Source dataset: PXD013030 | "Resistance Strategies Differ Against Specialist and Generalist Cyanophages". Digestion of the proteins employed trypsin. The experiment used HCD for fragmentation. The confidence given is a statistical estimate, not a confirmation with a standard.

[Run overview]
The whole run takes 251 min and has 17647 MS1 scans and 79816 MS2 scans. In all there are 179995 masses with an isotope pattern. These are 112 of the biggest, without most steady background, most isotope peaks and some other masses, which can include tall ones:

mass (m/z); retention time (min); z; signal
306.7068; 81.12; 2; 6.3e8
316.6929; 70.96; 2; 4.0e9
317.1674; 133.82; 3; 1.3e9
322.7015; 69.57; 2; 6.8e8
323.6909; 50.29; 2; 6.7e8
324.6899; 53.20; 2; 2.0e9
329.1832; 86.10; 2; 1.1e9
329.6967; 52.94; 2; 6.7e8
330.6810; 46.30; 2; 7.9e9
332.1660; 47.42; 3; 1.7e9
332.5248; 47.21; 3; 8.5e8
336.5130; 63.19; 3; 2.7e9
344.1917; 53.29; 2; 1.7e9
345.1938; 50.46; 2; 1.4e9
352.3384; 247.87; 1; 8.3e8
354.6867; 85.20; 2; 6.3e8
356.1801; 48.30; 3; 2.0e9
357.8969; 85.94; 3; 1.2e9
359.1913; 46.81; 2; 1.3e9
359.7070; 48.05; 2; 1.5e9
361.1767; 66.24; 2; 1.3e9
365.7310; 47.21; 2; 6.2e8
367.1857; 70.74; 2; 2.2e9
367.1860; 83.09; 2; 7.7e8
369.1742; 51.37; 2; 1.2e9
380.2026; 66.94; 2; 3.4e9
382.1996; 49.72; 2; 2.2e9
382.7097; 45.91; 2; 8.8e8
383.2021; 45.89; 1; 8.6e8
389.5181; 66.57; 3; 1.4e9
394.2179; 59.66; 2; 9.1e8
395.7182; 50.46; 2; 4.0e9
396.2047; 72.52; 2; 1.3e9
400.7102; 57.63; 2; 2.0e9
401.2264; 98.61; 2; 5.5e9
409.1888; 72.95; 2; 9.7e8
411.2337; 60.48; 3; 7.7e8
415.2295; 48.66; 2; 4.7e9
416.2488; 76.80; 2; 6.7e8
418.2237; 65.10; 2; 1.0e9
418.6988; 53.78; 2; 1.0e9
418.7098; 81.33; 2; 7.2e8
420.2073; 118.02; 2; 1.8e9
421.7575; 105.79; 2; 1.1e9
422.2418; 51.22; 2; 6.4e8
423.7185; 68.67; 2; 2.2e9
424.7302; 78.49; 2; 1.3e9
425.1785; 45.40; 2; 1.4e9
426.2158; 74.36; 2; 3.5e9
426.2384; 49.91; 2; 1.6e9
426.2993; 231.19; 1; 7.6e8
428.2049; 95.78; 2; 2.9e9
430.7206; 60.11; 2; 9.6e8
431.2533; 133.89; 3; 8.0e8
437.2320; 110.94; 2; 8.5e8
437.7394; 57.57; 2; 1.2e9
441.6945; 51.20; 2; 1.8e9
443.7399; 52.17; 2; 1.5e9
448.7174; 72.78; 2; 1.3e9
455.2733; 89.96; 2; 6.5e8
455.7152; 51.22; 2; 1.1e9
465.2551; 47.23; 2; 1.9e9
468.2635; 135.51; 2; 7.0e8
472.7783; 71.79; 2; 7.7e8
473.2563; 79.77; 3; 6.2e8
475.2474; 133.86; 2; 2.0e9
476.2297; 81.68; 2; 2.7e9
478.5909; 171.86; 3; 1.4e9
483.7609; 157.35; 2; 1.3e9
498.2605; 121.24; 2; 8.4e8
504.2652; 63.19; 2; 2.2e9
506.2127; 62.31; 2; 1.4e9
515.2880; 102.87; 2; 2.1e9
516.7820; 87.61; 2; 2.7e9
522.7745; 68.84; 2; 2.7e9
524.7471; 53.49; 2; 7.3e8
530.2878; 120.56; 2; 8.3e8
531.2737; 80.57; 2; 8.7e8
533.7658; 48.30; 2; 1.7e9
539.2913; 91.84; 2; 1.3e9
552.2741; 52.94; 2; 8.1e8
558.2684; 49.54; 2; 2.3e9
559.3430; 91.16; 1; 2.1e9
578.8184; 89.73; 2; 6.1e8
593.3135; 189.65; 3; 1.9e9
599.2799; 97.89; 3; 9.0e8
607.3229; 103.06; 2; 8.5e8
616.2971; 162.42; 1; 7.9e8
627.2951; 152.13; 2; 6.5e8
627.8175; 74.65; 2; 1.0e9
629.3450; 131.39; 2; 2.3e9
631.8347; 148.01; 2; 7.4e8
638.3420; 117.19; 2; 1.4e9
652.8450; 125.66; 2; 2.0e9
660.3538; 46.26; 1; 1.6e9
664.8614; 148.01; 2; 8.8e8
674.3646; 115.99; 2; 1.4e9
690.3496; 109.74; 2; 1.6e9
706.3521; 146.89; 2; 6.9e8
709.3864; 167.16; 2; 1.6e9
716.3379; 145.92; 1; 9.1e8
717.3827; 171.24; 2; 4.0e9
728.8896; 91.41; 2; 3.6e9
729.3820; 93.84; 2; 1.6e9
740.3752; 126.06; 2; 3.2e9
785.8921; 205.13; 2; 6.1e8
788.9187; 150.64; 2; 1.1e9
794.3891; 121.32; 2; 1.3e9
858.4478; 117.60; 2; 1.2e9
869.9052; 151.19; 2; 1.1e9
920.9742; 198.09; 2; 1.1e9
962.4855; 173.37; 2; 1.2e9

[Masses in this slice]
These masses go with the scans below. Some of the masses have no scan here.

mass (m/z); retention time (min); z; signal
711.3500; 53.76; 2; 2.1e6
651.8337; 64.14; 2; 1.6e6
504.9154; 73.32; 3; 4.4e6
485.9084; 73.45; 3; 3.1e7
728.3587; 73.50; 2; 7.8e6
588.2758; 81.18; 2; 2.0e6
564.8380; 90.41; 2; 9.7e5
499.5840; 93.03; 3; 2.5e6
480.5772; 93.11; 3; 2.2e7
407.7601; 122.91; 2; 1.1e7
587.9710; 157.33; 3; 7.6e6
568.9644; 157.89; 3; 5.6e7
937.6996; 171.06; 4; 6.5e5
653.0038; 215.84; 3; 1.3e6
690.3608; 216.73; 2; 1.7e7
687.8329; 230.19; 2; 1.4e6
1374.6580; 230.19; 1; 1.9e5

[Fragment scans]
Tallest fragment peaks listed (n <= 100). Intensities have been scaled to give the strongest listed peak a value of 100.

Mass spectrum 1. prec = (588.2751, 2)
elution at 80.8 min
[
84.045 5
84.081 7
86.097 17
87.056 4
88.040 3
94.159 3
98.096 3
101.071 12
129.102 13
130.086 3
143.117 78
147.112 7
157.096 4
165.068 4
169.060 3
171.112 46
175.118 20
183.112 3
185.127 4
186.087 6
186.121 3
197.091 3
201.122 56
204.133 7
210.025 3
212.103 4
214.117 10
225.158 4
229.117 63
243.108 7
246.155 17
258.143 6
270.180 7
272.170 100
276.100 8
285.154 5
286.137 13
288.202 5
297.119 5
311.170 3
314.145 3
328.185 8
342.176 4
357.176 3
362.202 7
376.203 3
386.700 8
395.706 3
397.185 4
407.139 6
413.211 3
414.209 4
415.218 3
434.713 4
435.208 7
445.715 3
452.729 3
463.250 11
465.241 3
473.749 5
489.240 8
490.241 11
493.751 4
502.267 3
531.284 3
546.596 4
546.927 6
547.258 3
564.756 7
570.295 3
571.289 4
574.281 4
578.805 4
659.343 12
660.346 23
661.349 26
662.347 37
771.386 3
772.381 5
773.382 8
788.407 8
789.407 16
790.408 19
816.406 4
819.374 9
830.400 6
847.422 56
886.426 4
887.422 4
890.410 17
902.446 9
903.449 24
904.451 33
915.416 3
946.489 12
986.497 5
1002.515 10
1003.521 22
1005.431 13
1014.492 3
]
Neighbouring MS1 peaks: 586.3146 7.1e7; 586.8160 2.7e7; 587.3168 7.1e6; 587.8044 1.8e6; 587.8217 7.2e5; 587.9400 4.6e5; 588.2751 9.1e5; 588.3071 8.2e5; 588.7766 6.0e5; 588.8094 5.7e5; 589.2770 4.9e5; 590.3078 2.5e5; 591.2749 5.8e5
Putative peptide: [Carbamidomethyl]-LDAC[Carbamidomethyl]QDQIR (85%)
Marked peaks: 143.117 is a1, 171.112 is b1, 175.118 is y1, 890.410 is y7, 86.097 is imm(L/I), 286.137 is b2, 1005.431 is y8, 659.343 is y5, 101.071 is imm(Q), 819.374 is y6, 258.143 is a2, 288.202 is y2, 84.045 is imm(Q-NH3), 88.040 is imm(D), 357.176 is b3, 531.284 is y4

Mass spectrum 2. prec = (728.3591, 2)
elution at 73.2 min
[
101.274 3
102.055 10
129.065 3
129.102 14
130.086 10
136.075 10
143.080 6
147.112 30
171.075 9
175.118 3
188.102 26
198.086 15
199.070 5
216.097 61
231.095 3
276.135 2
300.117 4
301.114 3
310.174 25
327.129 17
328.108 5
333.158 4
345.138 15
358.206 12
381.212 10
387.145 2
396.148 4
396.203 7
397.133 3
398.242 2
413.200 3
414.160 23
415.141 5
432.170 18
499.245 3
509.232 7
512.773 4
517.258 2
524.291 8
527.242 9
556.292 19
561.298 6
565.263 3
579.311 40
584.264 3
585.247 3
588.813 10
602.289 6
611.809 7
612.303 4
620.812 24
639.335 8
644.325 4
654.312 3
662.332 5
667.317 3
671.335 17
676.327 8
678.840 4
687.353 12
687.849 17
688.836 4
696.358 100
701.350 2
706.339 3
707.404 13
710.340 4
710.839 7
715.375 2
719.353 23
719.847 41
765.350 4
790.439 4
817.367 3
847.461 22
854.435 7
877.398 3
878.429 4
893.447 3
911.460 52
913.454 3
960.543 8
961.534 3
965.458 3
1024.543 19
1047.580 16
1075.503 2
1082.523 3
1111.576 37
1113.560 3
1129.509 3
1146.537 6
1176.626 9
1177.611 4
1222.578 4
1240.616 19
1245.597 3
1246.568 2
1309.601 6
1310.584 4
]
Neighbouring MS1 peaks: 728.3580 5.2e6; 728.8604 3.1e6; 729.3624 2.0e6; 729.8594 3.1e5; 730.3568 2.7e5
Putative peptide: NTESLGM[Oxidation]KPTAYK (99%)
Marked peaks: 696.358 is precursor-CH4SO 2+, 216.097 is b2, 911.460 is y8, 719.847 is precursor-NH3 2+, 579.311 is y5, 1111.576 is y10, 147.112 is y1, 188.102 is a2, 310.174 is y2, 620.812 is y11 2+, 414.160 is b4-H2O, 719.353 is precursor-H2O 2+, 847.461 is y8-CH4SO, 556.292 is y10 2+, 1024.543 is y9, 1240.616 is y11, 432.170 is b4, 327.129 is b3-H2O, 671.335 is y12 2+, 1047.580 is y10-CH4SO, 198.086 is b2-H2O, 345.138 is b3, 129.102 is y1-H2O, 707.404 is y6, 588.813 is y11-CH4SO 2+, 130.086 is y1-NH3, 102.055 is imm(E), 381.212 is y3, 136.075 is imm(Y), 1176.626 is y11-CH4SO, 527.242 is b5-H2O, 960.543 is y9-CH4SO, 639.335 is y12-CH4SO 2+, 524.291 is y10-CH4SO 2+, 854.435 is y7, 611.809 is y11-H2O 2+, 561.298 is y5-H2O, 1309.601 is b12, 1146.537 is b11, 662.332 is y12-H2O 2+, 415.141 is b4-NH3, 199.070 is b2-NH3, 328.108 is b3-NH3, 612.303 is y11-NH3 2+, 512.773 is y9 2+, 333.158 is GM[Oxidation]K internal, 790.439 is y7-CH4SO, 231.095 is TE internal, 1245.597 is b12-CH4SO, 584.264 is b6-H2O, 893.447 is y8-H2O, 585.247 is b6-NH3, 1129.509 is b11-NH3, 877.398 is b8, 565.263 is b11-NH3 2+, 276.135 is M[Oxidation]K internal, 1075.503 is b10

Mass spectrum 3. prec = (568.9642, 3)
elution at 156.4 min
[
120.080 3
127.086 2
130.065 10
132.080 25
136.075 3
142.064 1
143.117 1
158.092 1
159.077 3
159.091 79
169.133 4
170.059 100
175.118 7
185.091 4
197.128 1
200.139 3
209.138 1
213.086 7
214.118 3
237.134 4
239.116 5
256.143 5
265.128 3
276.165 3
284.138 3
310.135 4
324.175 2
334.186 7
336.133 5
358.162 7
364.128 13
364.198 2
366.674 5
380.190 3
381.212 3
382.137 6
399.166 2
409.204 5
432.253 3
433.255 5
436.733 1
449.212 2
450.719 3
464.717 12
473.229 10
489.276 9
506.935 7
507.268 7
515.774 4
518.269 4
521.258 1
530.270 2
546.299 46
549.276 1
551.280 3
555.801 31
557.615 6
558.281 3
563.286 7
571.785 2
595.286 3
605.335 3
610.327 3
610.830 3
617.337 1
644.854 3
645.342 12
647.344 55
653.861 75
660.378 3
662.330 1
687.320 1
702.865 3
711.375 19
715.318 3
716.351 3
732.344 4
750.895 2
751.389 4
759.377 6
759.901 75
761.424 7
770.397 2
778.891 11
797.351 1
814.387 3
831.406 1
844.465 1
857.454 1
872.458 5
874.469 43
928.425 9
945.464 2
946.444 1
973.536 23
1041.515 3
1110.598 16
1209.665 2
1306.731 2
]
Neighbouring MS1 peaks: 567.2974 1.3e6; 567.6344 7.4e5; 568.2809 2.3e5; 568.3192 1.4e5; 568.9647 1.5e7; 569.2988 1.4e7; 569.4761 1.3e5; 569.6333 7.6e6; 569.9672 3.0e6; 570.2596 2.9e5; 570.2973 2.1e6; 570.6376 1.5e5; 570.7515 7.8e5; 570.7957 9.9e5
Putative peptide: WPDPVHVNITGGGVTR (99%)
Marked peaks: 159.091 is imm(W), 759.901 is y15 2+, 653.861 is y13 2+, 647.344 is y7, 546.299 is y6, 874.469 is y9, 555.801 is y11 2+, 973.536 is y10, 711.375 is y14 2+, 1110.598 is y11, 645.342 is y13-NH3 2+, 464.717 is b8-NH3 2+, 473.229 is b8 2+, 489.276 is y5, 928.425 is b8-NH3, 213.086 is PD internal, 334.186 is PVH internal, 507.268 is y15 3+ isotope, 175.118 is y1, 506.935 is y15 3+, 563.286 is precursor-NH3 3+, 433.255 is PVHV internal, 366.674 is b6 2+, 409.204 is PDPV internal, 256.143 is a2, 751.389 is y15-NH3 2+, 237.134 is VH internal, 169.133 is PV-CO internal, 732.344 is b6, 185.091 is PD-CO internal, 432.253 is y4, 660.378 is PVHVNI internal, 214.118 is VN internal, 702.865 is y14-NH3 2+, 159.077 is TG internal, 605.335 is y12 2+, 1041.515 is b9-NH3, 644.854 is y13-H2O 2+, 276.165 is y2, 284.138 is b2, 595.286 is b5, 399.166 is b3, 571.785 is b10-NH3 2+, 750.895 is y15-H2O 2+, 449.212 is DPVH internal, 1209.665 is y12, 324.175 is y7 2+, 209.138 is VH-CO internal, 831.406 is b7, 521.258 is b9-NH3 2+, 197.128 is PV internal, 158.092 is y1-NH3

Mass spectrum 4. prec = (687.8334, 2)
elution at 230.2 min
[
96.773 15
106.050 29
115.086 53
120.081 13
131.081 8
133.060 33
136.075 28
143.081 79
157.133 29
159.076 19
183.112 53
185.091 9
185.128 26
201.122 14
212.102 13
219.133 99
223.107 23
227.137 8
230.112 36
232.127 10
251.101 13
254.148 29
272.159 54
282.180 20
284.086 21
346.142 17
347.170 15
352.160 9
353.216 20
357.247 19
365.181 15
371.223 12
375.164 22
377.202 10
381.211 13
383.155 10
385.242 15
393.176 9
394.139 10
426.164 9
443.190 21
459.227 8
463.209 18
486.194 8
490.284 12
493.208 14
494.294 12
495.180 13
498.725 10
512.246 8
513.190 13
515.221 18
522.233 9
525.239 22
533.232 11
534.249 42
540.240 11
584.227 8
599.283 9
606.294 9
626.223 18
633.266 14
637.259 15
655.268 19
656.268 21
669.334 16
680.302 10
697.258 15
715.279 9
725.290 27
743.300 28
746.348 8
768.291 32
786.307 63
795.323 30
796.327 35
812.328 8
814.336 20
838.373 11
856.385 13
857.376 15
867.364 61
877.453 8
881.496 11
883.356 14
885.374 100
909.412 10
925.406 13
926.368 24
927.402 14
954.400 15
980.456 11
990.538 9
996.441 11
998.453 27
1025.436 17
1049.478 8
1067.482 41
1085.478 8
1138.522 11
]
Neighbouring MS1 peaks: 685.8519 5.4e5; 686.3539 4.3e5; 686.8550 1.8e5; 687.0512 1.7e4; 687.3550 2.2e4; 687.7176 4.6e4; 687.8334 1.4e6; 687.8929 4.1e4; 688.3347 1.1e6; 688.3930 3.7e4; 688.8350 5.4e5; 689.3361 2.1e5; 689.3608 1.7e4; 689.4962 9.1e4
Putative peptide: AASYFDMVISAIS (99%)
Marked peaks: 885.374 is b8, 219.133 is y2, 143.081 is b2, 786.307 is b7, 867.364 is b8-H2O, 272.159 is y3-H2O, 115.086 is a2, 1067.482 is b10-H2O, 230.112 is b3, 768.291 is b7-H2O, 157.133 is AI-CO internal, 106.050 is y1, 136.075 is imm(Y), 998.453 is b9, 185.128 is AI internal, 223.107 is SY-CO internal, 375.164 is b4-H2O, 159.076 is AS internal, 655.268 is b6, 346.142 is DMV internal, 857.376 is a8, 365.181 is a4, 385.242 is ISAI internal, 637.259 is b6-H2O, 493.208 is FDMV internal, 201.122 is y2-H2O, 120.081 is imm(F), 212.102 is b3-H2O, 251.101 is SY internal, 490.284 is y5, 980.456 is b9-H2O, 540.240 is b5, 1138.522 is b11-H2O, 377.202 is y4, 394.139 is FDM internal, 393.176 is b4, 426.164 is YFD internal, 522.233 is b5-H2O, 131.081 is AS-CO internal, 512.246 is a5, 459.227 is DMVI internal

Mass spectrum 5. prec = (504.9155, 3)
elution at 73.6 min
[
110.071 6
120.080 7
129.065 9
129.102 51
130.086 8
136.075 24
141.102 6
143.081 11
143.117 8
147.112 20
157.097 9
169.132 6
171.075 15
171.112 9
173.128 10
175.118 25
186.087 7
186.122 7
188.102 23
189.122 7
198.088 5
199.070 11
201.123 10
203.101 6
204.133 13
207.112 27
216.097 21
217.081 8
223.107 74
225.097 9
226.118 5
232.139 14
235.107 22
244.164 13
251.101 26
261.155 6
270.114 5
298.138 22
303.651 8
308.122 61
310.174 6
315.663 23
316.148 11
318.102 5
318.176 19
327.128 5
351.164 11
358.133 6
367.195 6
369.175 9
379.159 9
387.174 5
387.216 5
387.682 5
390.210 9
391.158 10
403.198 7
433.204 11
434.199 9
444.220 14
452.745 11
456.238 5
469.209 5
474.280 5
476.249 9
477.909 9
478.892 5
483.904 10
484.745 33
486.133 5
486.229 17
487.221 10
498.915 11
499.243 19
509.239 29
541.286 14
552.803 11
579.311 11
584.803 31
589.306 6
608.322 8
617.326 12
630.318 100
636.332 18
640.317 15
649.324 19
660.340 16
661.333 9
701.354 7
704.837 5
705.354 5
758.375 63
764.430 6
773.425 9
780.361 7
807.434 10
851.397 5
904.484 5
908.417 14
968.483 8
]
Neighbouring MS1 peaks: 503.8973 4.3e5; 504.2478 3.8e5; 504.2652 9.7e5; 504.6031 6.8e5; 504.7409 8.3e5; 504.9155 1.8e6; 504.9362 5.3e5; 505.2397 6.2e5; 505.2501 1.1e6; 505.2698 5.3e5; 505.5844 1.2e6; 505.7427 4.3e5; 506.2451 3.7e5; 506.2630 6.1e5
Relative to scan 2, this peptide measures about 57.02 Da heavier. Recurring here: scan 2's b2, y1, y2 and y5. Moved by the same mass, divided by the ion's charge: scan 2's y6 to 764.430, y8 to 968.483, y9 2+ to 541.286, y10 2+ to 584.803, y11 2+ to 649.324.
Putative peptide: NTESLGM[Oxidation]K[Carbamidomethyl]PTAYK (60%)
Marked peaks: 129.102 is y1-H2O, 484.745 is y8 2+, 584.803 is y10 2+, 136.075 is imm(Y), 188.102 is a2, 216.097 is b2, 147.112 is y1, 649.324 is y11 2+, 499.243 is precursor-NH3 3+, 640.317 is y11-H2O 2+, 541.286 is y9 2+, 617.326 is y11-CH4SO 2+, 552.803 is y10-CH4SO 2+, 452.745 is y8-CH4SO 2+, 199.070 is b2-NH3, 579.311 is y5, 433.204 is PTAY internal, 498.915 is precursor-H2O 3+, 130.086 is y1-NH3, 968.483 is y8, 310.174 is y2, 764.430 is y6, 198.088 is b2-H2O, 456.238 is y7 2+, 327.128 is b3-H2O, 904.484 is y8-CH4SO

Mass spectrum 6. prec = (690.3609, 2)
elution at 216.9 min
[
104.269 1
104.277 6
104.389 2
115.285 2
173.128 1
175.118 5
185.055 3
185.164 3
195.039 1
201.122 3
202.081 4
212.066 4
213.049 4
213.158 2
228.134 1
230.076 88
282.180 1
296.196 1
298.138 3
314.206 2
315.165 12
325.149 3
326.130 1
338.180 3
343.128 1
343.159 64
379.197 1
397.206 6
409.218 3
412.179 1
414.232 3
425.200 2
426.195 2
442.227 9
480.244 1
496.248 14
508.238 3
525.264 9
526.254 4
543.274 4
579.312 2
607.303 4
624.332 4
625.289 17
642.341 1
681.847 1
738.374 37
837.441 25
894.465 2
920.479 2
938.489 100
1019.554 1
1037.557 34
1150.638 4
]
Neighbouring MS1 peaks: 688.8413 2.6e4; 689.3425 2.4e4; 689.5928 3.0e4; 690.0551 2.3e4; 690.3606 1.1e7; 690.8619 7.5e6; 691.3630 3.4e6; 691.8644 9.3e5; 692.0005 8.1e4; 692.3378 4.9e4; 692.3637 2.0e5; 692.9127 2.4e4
Putative peptide: DNLVTVIESAYR (99%)
Marked peaks: 938.489 is y8, 230.076 is b2, 343.159 is b3, 738.374 is y6, 1037.557 is y9, 837.441 is y7, 625.289 is y5, 496.248 is y4, 315.165 is a3, 442.227 is b4, 525.264 is b5-H2O, 175.118 is y1, 1150.638 is y10, 212.066 is b2-H2O, 624.332 is b6-H2O, 543.274 is b5, 213.049 is b2-NH3, 202.081 is a2, 185.164 is LV-CO internal, 325.149 is b3-H2O, 338.180 is y2, 201.122 is VT internal, 414.232 is a4, 409.218 is y3, 314.206 is LVT internal, 213.158 is LV internal, 920.479 is y8-H2O, 425.200 is b4-NH3, 173.128 is VT-CO internal, 1019.554 is y9-H2O, 642.341 is b6, 326.130 is b3-NH3, 296.196 is LVT-H2O internal, 228.134 is NL internal, 681.847 is precursor-NH3 2+

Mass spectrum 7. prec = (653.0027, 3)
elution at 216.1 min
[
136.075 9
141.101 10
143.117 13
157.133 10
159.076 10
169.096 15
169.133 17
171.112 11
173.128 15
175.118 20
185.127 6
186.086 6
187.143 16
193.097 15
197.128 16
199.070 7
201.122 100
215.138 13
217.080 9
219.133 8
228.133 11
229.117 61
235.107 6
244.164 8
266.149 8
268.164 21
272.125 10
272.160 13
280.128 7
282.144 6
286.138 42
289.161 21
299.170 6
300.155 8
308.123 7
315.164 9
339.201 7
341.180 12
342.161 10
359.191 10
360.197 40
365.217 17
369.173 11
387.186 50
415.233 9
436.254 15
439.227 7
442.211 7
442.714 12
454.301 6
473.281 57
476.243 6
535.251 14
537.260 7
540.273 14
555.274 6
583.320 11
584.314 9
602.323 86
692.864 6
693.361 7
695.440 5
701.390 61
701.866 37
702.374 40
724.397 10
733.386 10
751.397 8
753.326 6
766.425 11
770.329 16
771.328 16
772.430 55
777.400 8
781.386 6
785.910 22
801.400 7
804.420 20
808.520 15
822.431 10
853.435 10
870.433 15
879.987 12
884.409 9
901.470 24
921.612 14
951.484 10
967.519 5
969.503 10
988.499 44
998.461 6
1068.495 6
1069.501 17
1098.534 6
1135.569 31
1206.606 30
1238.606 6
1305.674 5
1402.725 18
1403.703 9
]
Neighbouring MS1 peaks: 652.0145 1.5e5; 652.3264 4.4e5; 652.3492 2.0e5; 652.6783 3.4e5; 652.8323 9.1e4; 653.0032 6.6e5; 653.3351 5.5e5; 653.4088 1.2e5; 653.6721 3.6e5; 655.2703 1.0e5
Putative peptide: DLGTPAPVAFSEAVELANR (99%)
Marked peaks: 201.122 is a2, 602.323 is y5, 229.117 is b2, 701.390 is y6, 473.281 is y4, 772.430 is y7, 387.186 is b4, 988.499 is y9, 286.138 is b3, 360.197 is y3, 701.866 is y13 2+, 1135.569 is y10, 1206.606 is y11, 901.470 is y8, 785.910 is y15 2+, 268.164 is APV internal, 289.161 is y2, 175.118 is y1, 804.420 is b9-H2O, 1402.725 is y13, 365.217 is PAPV internal, 169.133 is PV-CO internal, 197.128 is PV internal, 436.254 is PAPVA internal, 169.096 is PA internal, 143.117 is LG-CO internal, 272.160 is LGT internal, 171.112 is LG internal, 369.173 is b4-H2O, 583.320 is PAPVAF internal, 969.503 is b10, 951.484 is b10-H2O, 359.191 is a4, 141.101 is PA-CO internal, 733.386 is b8-H2O, 822.431 is b9, 157.133 is LA-CO internal, 159.076 is GT internal, 584.314 is y5-H2O, 415.233 is PVAF internal, 217.080 is SE internal, 751.397 is b8, 266.149 is PAP internal, 300.155 is EAV internal, 777.400 is y15-NH3 2+, 537.260 is b6-H2O, 693.361 is y13-H2O 2+ isotope, 339.201 is APVA internal, 199.070 is SE-H2O internal, 186.086 is AN internal, 282.144 is EAV-H2O internal, 299.170 is LAN internal, 235.107 is FS internal, 692.864 is y13-H2O 2+, 555.274 is b6, 1238.606 is b13-H2O, 185.127 is LA internal, 1305.674 is y12

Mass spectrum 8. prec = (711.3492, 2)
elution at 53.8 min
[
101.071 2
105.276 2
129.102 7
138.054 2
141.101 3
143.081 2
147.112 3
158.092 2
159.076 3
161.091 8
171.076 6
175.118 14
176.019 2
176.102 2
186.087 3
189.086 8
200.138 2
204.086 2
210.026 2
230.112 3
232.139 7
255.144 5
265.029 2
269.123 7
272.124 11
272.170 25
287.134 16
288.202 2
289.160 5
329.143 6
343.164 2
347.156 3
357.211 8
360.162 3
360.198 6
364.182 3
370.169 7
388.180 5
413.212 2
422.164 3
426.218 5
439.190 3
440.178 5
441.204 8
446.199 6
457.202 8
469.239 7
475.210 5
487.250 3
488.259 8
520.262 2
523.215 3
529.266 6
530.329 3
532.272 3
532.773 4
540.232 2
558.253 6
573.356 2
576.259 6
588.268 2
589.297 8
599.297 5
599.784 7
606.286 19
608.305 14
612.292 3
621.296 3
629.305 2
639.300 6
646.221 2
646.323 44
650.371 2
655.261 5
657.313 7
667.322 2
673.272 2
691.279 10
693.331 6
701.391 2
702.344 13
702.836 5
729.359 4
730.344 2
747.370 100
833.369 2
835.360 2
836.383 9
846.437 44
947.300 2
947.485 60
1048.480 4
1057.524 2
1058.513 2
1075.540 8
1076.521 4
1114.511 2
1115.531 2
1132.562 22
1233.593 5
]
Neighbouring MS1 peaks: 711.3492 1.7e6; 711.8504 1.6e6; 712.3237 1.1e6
Putative peptide: TSTGQTVTGTQANR (99%)
Marked peaks: 747.370 is y7, 947.485 is y9, 646.323 is y6, 846.437 is y8, 1132.562 is y11, 287.134 is TGQ internal, 175.118 is y1, 608.305 is y12-H2O 2+, 702.344 is precursor-H2O 2+, 272.124 is b3-H2O, 457.202 is b5-H2O, 1075.540 is y10, 488.259 is y4, 161.091 is a2, 589.297 is y5, 189.086 is b2, 657.313 is b7-H2O, 269.123 is TGQ-H2O internal, 360.198 is y3, 558.253 is b6-H2O, 171.076 is b2-H2O, 529.266 is y10-H2O 2+, 576.259 is b6, 329.143 is b4-H2O, 475.210 is b5, 702.836 is precursor-NH3 2+, 388.180 is TGQT internal, 289.160 is y2, 729.359 is y7-H2O, 159.076 is TG internal, 186.087 is GQ internal, 230.112 is QT internal, 347.156 is b4, 158.092 is y1-NH3, 730.344 is y7-NH3, 1058.513 is y10-NH3, 1057.524 is y10-H2O, 629.305 is y6-NH3, 1115.531 is b12-H2O, 101.071 is imm(Q)

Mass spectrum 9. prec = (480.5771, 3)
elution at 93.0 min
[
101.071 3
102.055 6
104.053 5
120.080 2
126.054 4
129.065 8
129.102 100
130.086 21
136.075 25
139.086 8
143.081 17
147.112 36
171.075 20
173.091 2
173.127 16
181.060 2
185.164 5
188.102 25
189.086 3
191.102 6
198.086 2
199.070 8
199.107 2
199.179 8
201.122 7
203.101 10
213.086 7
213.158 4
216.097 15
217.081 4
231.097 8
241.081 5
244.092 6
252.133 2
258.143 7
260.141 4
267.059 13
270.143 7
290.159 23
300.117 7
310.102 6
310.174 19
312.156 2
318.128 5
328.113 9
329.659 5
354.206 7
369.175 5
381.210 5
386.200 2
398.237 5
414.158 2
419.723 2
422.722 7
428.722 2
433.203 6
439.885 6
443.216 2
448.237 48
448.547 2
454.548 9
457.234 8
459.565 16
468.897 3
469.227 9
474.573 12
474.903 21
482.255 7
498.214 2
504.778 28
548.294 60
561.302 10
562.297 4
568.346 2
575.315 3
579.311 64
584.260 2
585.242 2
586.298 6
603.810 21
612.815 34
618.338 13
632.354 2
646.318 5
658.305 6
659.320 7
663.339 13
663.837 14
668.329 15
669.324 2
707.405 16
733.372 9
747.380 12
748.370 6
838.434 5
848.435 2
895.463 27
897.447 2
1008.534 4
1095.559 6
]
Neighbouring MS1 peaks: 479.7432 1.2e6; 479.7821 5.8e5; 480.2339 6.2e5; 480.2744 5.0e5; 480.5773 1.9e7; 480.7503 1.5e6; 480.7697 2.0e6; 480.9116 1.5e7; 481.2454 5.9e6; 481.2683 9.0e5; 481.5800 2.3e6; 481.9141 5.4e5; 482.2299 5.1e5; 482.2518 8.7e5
Relative to scan 2, the neutral mass is about 15.99 Da lighter. Shared peaks include that scan's b2, y1, y2, y3, y5 and y6. Moved by the same mass, divided by the ion's charge: scan 2's y8 to 895.463, y9 2+ to 504.778, y10 2+ to 548.294, y11 2+ to 612.815, y12 2+ to 663.339.
Putative peptide: NTESLGMKPTAYK (99%)
Marked peaks: 129.102 is y1-H2O, 579.311 is y5, 548.294 is y10 2+, 448.237 is y8 2+, 147.112 is y1, 612.815 is y11 2+, 504.778 is y9 2+, 895.463 is y8, 188.102 is a2, 136.075 is imm(Y), 290.159 is y5 2+, 474.903 is precursor-NH3 3+, 603.810 is y11-H2O 2+, 130.086 is y1-NH3, 310.174 is y2, 173.127 is SL-CO internal, 707.405 is y6, 216.097 is b2, 663.837 is y12 2+ isotope, 663.339 is y12 2+, 474.573 is precursor-H2O 3+, 203.101 is TE-CO internal, 561.302 is y5-H2O, 328.113 is b3-NH3, 199.070 is b2-NH3, 231.097 is TE internal, 201.122 is SL internal, 354.206 is y6 2+, 213.086 is TE-H2O internal, 482.255 is y4, 300.117 is TES-H2O internal, 270.143 is PTA internal, 258.143 is SLG internal, 102.055 is imm(E), 433.203 is PTAY internal, 381.210 is y3, 398.237 is KPTA internal, 104.053 is imm(M), 318.128 is TES internal, 260.141 is MK internal, 217.081 is ES internal, 189.086 is ES-CO internal, 252.133 is PTA-H2O internal, 584.260 is b6-H2O, 419.723 is y7 2+, 414.158 is b4-H2O, 198.086 is b2-H2O, 585.242 is b6-NH3, 199.107 is PT internal, 173.091 is TA internal

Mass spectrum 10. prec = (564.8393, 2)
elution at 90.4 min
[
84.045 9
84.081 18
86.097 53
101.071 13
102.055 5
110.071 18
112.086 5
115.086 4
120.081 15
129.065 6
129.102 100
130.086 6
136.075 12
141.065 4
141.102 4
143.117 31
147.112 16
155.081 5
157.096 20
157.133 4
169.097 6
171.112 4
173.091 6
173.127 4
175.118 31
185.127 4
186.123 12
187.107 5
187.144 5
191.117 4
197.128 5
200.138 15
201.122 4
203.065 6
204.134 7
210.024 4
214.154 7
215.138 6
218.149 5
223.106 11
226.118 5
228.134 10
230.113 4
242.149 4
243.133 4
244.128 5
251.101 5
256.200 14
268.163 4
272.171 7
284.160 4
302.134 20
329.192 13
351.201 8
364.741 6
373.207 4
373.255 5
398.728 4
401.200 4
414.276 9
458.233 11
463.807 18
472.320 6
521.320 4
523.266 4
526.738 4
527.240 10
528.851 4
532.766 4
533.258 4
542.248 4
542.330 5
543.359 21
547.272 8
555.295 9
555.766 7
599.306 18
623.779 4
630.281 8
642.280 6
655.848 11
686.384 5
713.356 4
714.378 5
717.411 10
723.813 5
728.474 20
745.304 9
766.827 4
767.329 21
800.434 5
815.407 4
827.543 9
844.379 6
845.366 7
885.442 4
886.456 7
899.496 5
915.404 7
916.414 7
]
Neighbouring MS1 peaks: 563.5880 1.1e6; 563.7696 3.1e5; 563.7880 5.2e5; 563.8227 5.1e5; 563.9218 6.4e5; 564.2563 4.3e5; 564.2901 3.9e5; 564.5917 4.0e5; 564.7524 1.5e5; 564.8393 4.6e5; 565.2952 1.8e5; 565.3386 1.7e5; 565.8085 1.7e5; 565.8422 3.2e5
Putative peptide: SDVVK[Carbamidomethyl]AVVVR (90%)
Marked peaks: 175.118 is y1, 543.359 is y5, 728.474 is y6, 302.134 is b3, 463.807 is y8 2+, 414.276 is y7 2+, 827.543 is y7, 364.741 is y6 2+, 203.065 is b2, 472.320 is y4, 112.086 is imm(R-NH3), 373.255 is y3, 521.320 is y9 2+, 373.207 is a4, 401.200 is b4

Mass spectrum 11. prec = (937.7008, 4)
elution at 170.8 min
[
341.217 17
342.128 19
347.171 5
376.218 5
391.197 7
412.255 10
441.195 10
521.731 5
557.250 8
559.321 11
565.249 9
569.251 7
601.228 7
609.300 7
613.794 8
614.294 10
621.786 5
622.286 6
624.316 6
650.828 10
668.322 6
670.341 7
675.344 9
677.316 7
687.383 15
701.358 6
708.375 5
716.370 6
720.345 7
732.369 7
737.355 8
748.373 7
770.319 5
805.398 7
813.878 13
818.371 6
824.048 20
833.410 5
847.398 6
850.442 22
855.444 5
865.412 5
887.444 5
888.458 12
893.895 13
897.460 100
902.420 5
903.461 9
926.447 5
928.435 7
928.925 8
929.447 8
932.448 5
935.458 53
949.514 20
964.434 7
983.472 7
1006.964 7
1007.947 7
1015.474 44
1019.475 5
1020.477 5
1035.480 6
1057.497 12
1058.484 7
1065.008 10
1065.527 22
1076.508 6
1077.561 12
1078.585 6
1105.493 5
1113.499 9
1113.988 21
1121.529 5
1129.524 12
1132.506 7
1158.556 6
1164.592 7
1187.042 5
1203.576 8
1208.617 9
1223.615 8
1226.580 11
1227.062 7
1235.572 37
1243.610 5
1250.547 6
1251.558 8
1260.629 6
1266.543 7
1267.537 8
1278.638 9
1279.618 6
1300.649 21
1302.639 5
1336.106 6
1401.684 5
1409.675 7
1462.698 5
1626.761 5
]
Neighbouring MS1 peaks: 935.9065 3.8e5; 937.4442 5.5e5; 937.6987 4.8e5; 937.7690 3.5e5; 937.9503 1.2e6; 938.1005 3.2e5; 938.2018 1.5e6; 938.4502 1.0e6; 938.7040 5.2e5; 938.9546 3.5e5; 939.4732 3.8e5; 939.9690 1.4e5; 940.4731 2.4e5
Putative peptide: VLQAFQYVQSNPDEVC[Carbamidomethyl]PANWTPGEK[Carbamidomethyl]TM[Oxidation]KPDPK (30%); alternatively VLQAFQYVQSNPDEVC[Carbamidomethyl]PANWTPGEKTM[Oxidation]K[Carbamidomethyl]PDPK (25%); alternatively VLQAFQYVQSNPDEVC[Carbamidomethyl]PANWTPGE[Carbamidomethyl]KTM[Oxidation]KPDPK (5%); alternatively VLQAFQYVQSNPDEVC[Carbamidomethyl]PANWTPGEKTM[Oxidation]KPD[Carbamidomethyl]PK (5%)
Localization is not certain.
Marked peaks for the leading candidate: 935.458 is y16 2+, 1015.474 is y17 2+, 1235.572 is y21 2+, 850.442 is b7, 1300.649 is y11, 949.514 is b8, 824.048 is y21 3+, 342.128 is PDE internal, 341.217 is b3, 687.383 is b6, 1077.561 is b9, 1129.524 is y19 2+, 1226.580 is y21-H2O 2+, 559.321 is b5, 1065.008 is y18 2+, 412.255 is b4, 441.195 is PDEV internal, 650.828 is y11 2+, 1278.638 is b11, 903.461 is y16-CH4SO 2+, 1203.576 is y21-CH4SO 2+, 1164.592 is b10, 983.472 is y17-CH4SO 2+, 601.228 is PDEVC[Carbamidomethyl] internal, 1227.062 is y21-NH3 2+, 677.316 is y17 3+, 1006.964 is y17-NH3 2+, 391.197 is QYV internal, 1260.629 is b11-H2O, 701.358 is y12 2+, 1336.106 is y23 2+, 833.410 is b7-NH3, 1187.042 is y20 2+, 1401.684 is y12, 347.171 is QAF internal, 926.447 is y16-H2O 2+

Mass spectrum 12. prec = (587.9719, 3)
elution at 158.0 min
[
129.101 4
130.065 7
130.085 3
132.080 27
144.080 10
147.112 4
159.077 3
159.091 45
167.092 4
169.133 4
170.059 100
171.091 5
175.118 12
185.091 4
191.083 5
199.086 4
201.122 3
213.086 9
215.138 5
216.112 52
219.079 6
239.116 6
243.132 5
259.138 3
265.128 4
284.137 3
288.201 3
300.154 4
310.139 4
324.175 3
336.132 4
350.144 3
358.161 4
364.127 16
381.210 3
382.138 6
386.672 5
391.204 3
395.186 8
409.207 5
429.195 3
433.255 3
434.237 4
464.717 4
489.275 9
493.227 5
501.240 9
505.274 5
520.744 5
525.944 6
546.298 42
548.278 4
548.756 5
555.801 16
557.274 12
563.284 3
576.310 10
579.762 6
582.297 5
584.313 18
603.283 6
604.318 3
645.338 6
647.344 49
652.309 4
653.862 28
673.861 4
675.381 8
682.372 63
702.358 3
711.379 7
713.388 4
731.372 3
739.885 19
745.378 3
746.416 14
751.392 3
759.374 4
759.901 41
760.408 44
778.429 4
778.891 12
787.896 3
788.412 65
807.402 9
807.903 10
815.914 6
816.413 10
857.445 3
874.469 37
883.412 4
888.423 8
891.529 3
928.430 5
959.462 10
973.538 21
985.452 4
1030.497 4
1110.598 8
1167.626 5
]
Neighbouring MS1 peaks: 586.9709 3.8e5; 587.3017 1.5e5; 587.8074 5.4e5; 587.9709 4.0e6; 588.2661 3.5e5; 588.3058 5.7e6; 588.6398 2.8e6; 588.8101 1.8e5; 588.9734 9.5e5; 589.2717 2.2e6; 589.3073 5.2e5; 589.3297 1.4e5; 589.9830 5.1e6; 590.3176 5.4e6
Compared with scan 3, this peptide measures about 57.02 Da heavier. The peaks in common include scan 3's b2, y1, y5, y6, y7, y7 2+, y9 and y10. Shifted by that mass, divided by the ion's charge: scan 3's b6 2+ to 395.186, y11 to 1167.626, y11 2+ to 584.313, y13 2+ to 682.372, y14 2+ to 739.885.
Putative peptide: WPDPVH[Carbamidomethyl]VNITGGGVTR (55%); alternatively WPD[Carbamidomethyl]PVHVNITGGGVTR (15%)
Localization is not certain.
Marked peaks for the leading candidate: 788.412 is y15 2+, 682.372 is y13 2+, 647.344 is y7, 159.091 is imm(W), 546.298 is y6, 874.469 is y9, 973.538 is y10, 739.885 is y14 2+, 584.313 is y11 2+, 175.118 is y1, 489.275 is y5, 395.186 is b6 2+, 603.283 is PDPVH[Carbamidomethyl] internal, 525.944 is y15 3+, 493.227 is b8-NH3 2+, 1167.626 is y11, 409.207 is PDPV internal, 582.297 is precursor-NH3 3+, 673.861 is y13-NH3 2+, 310.139 is PDP internal, 985.452 is b8-NH3, 702.358 is PDPVH[Carbamidomethyl]V internal, 604.318 is PVH[Carbamidomethyl]VN internal, 731.372 is y14-NH3 2+, 284.137 is b2, 259.138 is y2-NH3, 324.175 is y7 2+, 857.445 is y9-NH3, 391.204 is PVH[Carbamidomethyl] internal

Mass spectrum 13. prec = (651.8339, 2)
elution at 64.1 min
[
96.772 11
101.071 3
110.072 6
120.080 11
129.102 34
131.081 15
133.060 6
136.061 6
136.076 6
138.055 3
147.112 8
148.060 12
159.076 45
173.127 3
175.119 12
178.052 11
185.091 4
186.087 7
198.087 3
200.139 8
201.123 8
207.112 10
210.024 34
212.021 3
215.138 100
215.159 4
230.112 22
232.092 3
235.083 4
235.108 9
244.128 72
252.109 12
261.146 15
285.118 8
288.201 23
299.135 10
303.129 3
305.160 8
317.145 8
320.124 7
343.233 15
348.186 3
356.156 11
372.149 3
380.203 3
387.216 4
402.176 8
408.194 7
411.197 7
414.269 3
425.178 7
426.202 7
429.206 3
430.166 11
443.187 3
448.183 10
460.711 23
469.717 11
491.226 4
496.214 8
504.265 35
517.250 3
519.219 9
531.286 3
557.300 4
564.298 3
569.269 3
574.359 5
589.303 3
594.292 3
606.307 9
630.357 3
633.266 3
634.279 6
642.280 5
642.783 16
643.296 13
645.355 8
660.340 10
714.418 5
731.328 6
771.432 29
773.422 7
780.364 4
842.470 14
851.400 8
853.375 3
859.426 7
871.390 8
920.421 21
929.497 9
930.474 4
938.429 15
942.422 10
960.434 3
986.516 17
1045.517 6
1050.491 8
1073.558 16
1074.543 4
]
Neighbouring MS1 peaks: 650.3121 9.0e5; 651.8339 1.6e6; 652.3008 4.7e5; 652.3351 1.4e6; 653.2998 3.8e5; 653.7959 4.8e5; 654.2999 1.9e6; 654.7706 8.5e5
Putative peptide: SAASGSAGGGSVAKPV (99%)
Marked peaks: 215.138 is y2, 244.128 is GSV internal, 159.076 is b2, 771.432 is y9, 230.112 is b3, 986.516 is y12, 1073.558 is y13, 131.081 is a2, 343.233 is y3, 842.470 is y10, 356.156 is b5-H2O, 942.422 is b13-H2O, 299.135 is b4-H2O, 929.497 is y11, 871.390 is b12-H2O, 317.145 is b4, 186.087 is AGG internal, 714.418 is y8, 414.269 is y4, 960.434 is b13, 443.187 is b6-H2O, 303.129 is ASGS internal, 232.092 is SGS internal

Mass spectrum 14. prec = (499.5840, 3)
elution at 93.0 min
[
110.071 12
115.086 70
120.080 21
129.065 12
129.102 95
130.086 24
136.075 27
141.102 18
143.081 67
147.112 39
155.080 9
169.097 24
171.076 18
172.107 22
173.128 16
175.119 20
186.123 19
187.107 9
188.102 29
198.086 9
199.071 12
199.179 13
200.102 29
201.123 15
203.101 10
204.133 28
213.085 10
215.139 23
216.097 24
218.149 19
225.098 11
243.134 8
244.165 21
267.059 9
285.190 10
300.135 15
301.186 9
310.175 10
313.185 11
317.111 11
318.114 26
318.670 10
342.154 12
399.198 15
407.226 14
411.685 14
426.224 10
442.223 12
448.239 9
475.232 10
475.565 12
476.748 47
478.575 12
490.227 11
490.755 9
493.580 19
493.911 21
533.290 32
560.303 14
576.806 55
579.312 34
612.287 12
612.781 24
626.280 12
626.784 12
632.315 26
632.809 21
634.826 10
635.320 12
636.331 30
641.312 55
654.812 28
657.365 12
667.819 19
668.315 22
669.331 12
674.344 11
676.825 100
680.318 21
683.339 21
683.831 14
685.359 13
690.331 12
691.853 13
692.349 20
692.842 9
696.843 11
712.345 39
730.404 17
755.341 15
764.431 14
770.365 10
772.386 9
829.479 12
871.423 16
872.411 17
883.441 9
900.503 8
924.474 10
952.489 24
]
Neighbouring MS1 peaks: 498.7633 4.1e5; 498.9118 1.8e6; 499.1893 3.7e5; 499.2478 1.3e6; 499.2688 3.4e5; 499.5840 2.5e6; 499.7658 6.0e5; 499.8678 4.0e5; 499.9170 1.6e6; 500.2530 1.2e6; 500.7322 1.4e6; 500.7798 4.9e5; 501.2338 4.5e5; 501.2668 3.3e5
Relative to scan 9, the neutral mass is about 57.02 Da heavier. Shared peaks include that scan's b2, y1, y2 and y5. Shifted by that mass, divided by the ion's charge: scan 9's y6 to 764.431, y7 2+ to 448.239, y8 to 952.489, y8 2+ to 476.748, y9 2+ to 533.290.
Putative peptide: NTESLGMK[Carbamidomethyl]PTAYK (60%)
Marked peaks: 129.102 is y1-H2O, 576.806 is y10 2+, 476.748 is y8 2+, 147.112 is y1, 579.312 is y5, 533.290 is y9 2+, 188.102 is a2, 136.075 is imm(Y), 952.489 is y8, 216.097 is b2, 130.086 is y1-NH3, 493.911 is precursor-NH3 3+, 683.339 is y12-NH3 2+, 632.809 is y11-NH3 2+, 692.349 is y12 2+ isotope, 493.580 is precursor-H2O 3+, 764.431 is y6, 691.853 is y12 2+, 199.071 is b2-NH3, 310.175 is y2, 448.239 is y7 2+, 198.086 is b2-H2O

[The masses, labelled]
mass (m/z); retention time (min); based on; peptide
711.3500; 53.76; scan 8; TSTGQTVTGTQANR
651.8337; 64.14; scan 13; SAASGSAGGGSVAKPV
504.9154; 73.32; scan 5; NTESLGM[Oxidation]K[Carbamidomethyl]PTAYK (uncertain)
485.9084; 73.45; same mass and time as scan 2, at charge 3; NTESLGM[Oxidation]KPTAYK
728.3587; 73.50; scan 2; NTESLGM[Oxidation]KPTAYK
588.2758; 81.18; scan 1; [Carbamidomethyl]-LDAC[Carbamidomethyl]QDQIR
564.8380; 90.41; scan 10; SDVVK[Carbamidomethyl]AVVVR
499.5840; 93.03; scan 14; NTESLGMK[Carbamidomethyl]PTAYK (uncertain)
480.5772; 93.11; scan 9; NTESLGMKPTAYK
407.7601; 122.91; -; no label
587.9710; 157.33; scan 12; WPDPVH[Carbamidomethyl]VNITGGGVTR (uncertain)
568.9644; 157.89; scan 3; WPDPVHVNITGGGVTR
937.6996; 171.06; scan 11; VLQAFQYVQSNPDEVC[Carbamidomethyl]PANWTPGEK[Carbamidomethyl]TM[Oxidation]KPDPK (only a guess)
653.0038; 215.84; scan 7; DLGTPAPVAFSEAVELANR
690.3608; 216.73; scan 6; DNLVTVIESAYR
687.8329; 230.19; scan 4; AASYFDMVISAIS
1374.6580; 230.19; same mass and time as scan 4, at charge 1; AASYFDMVISAIS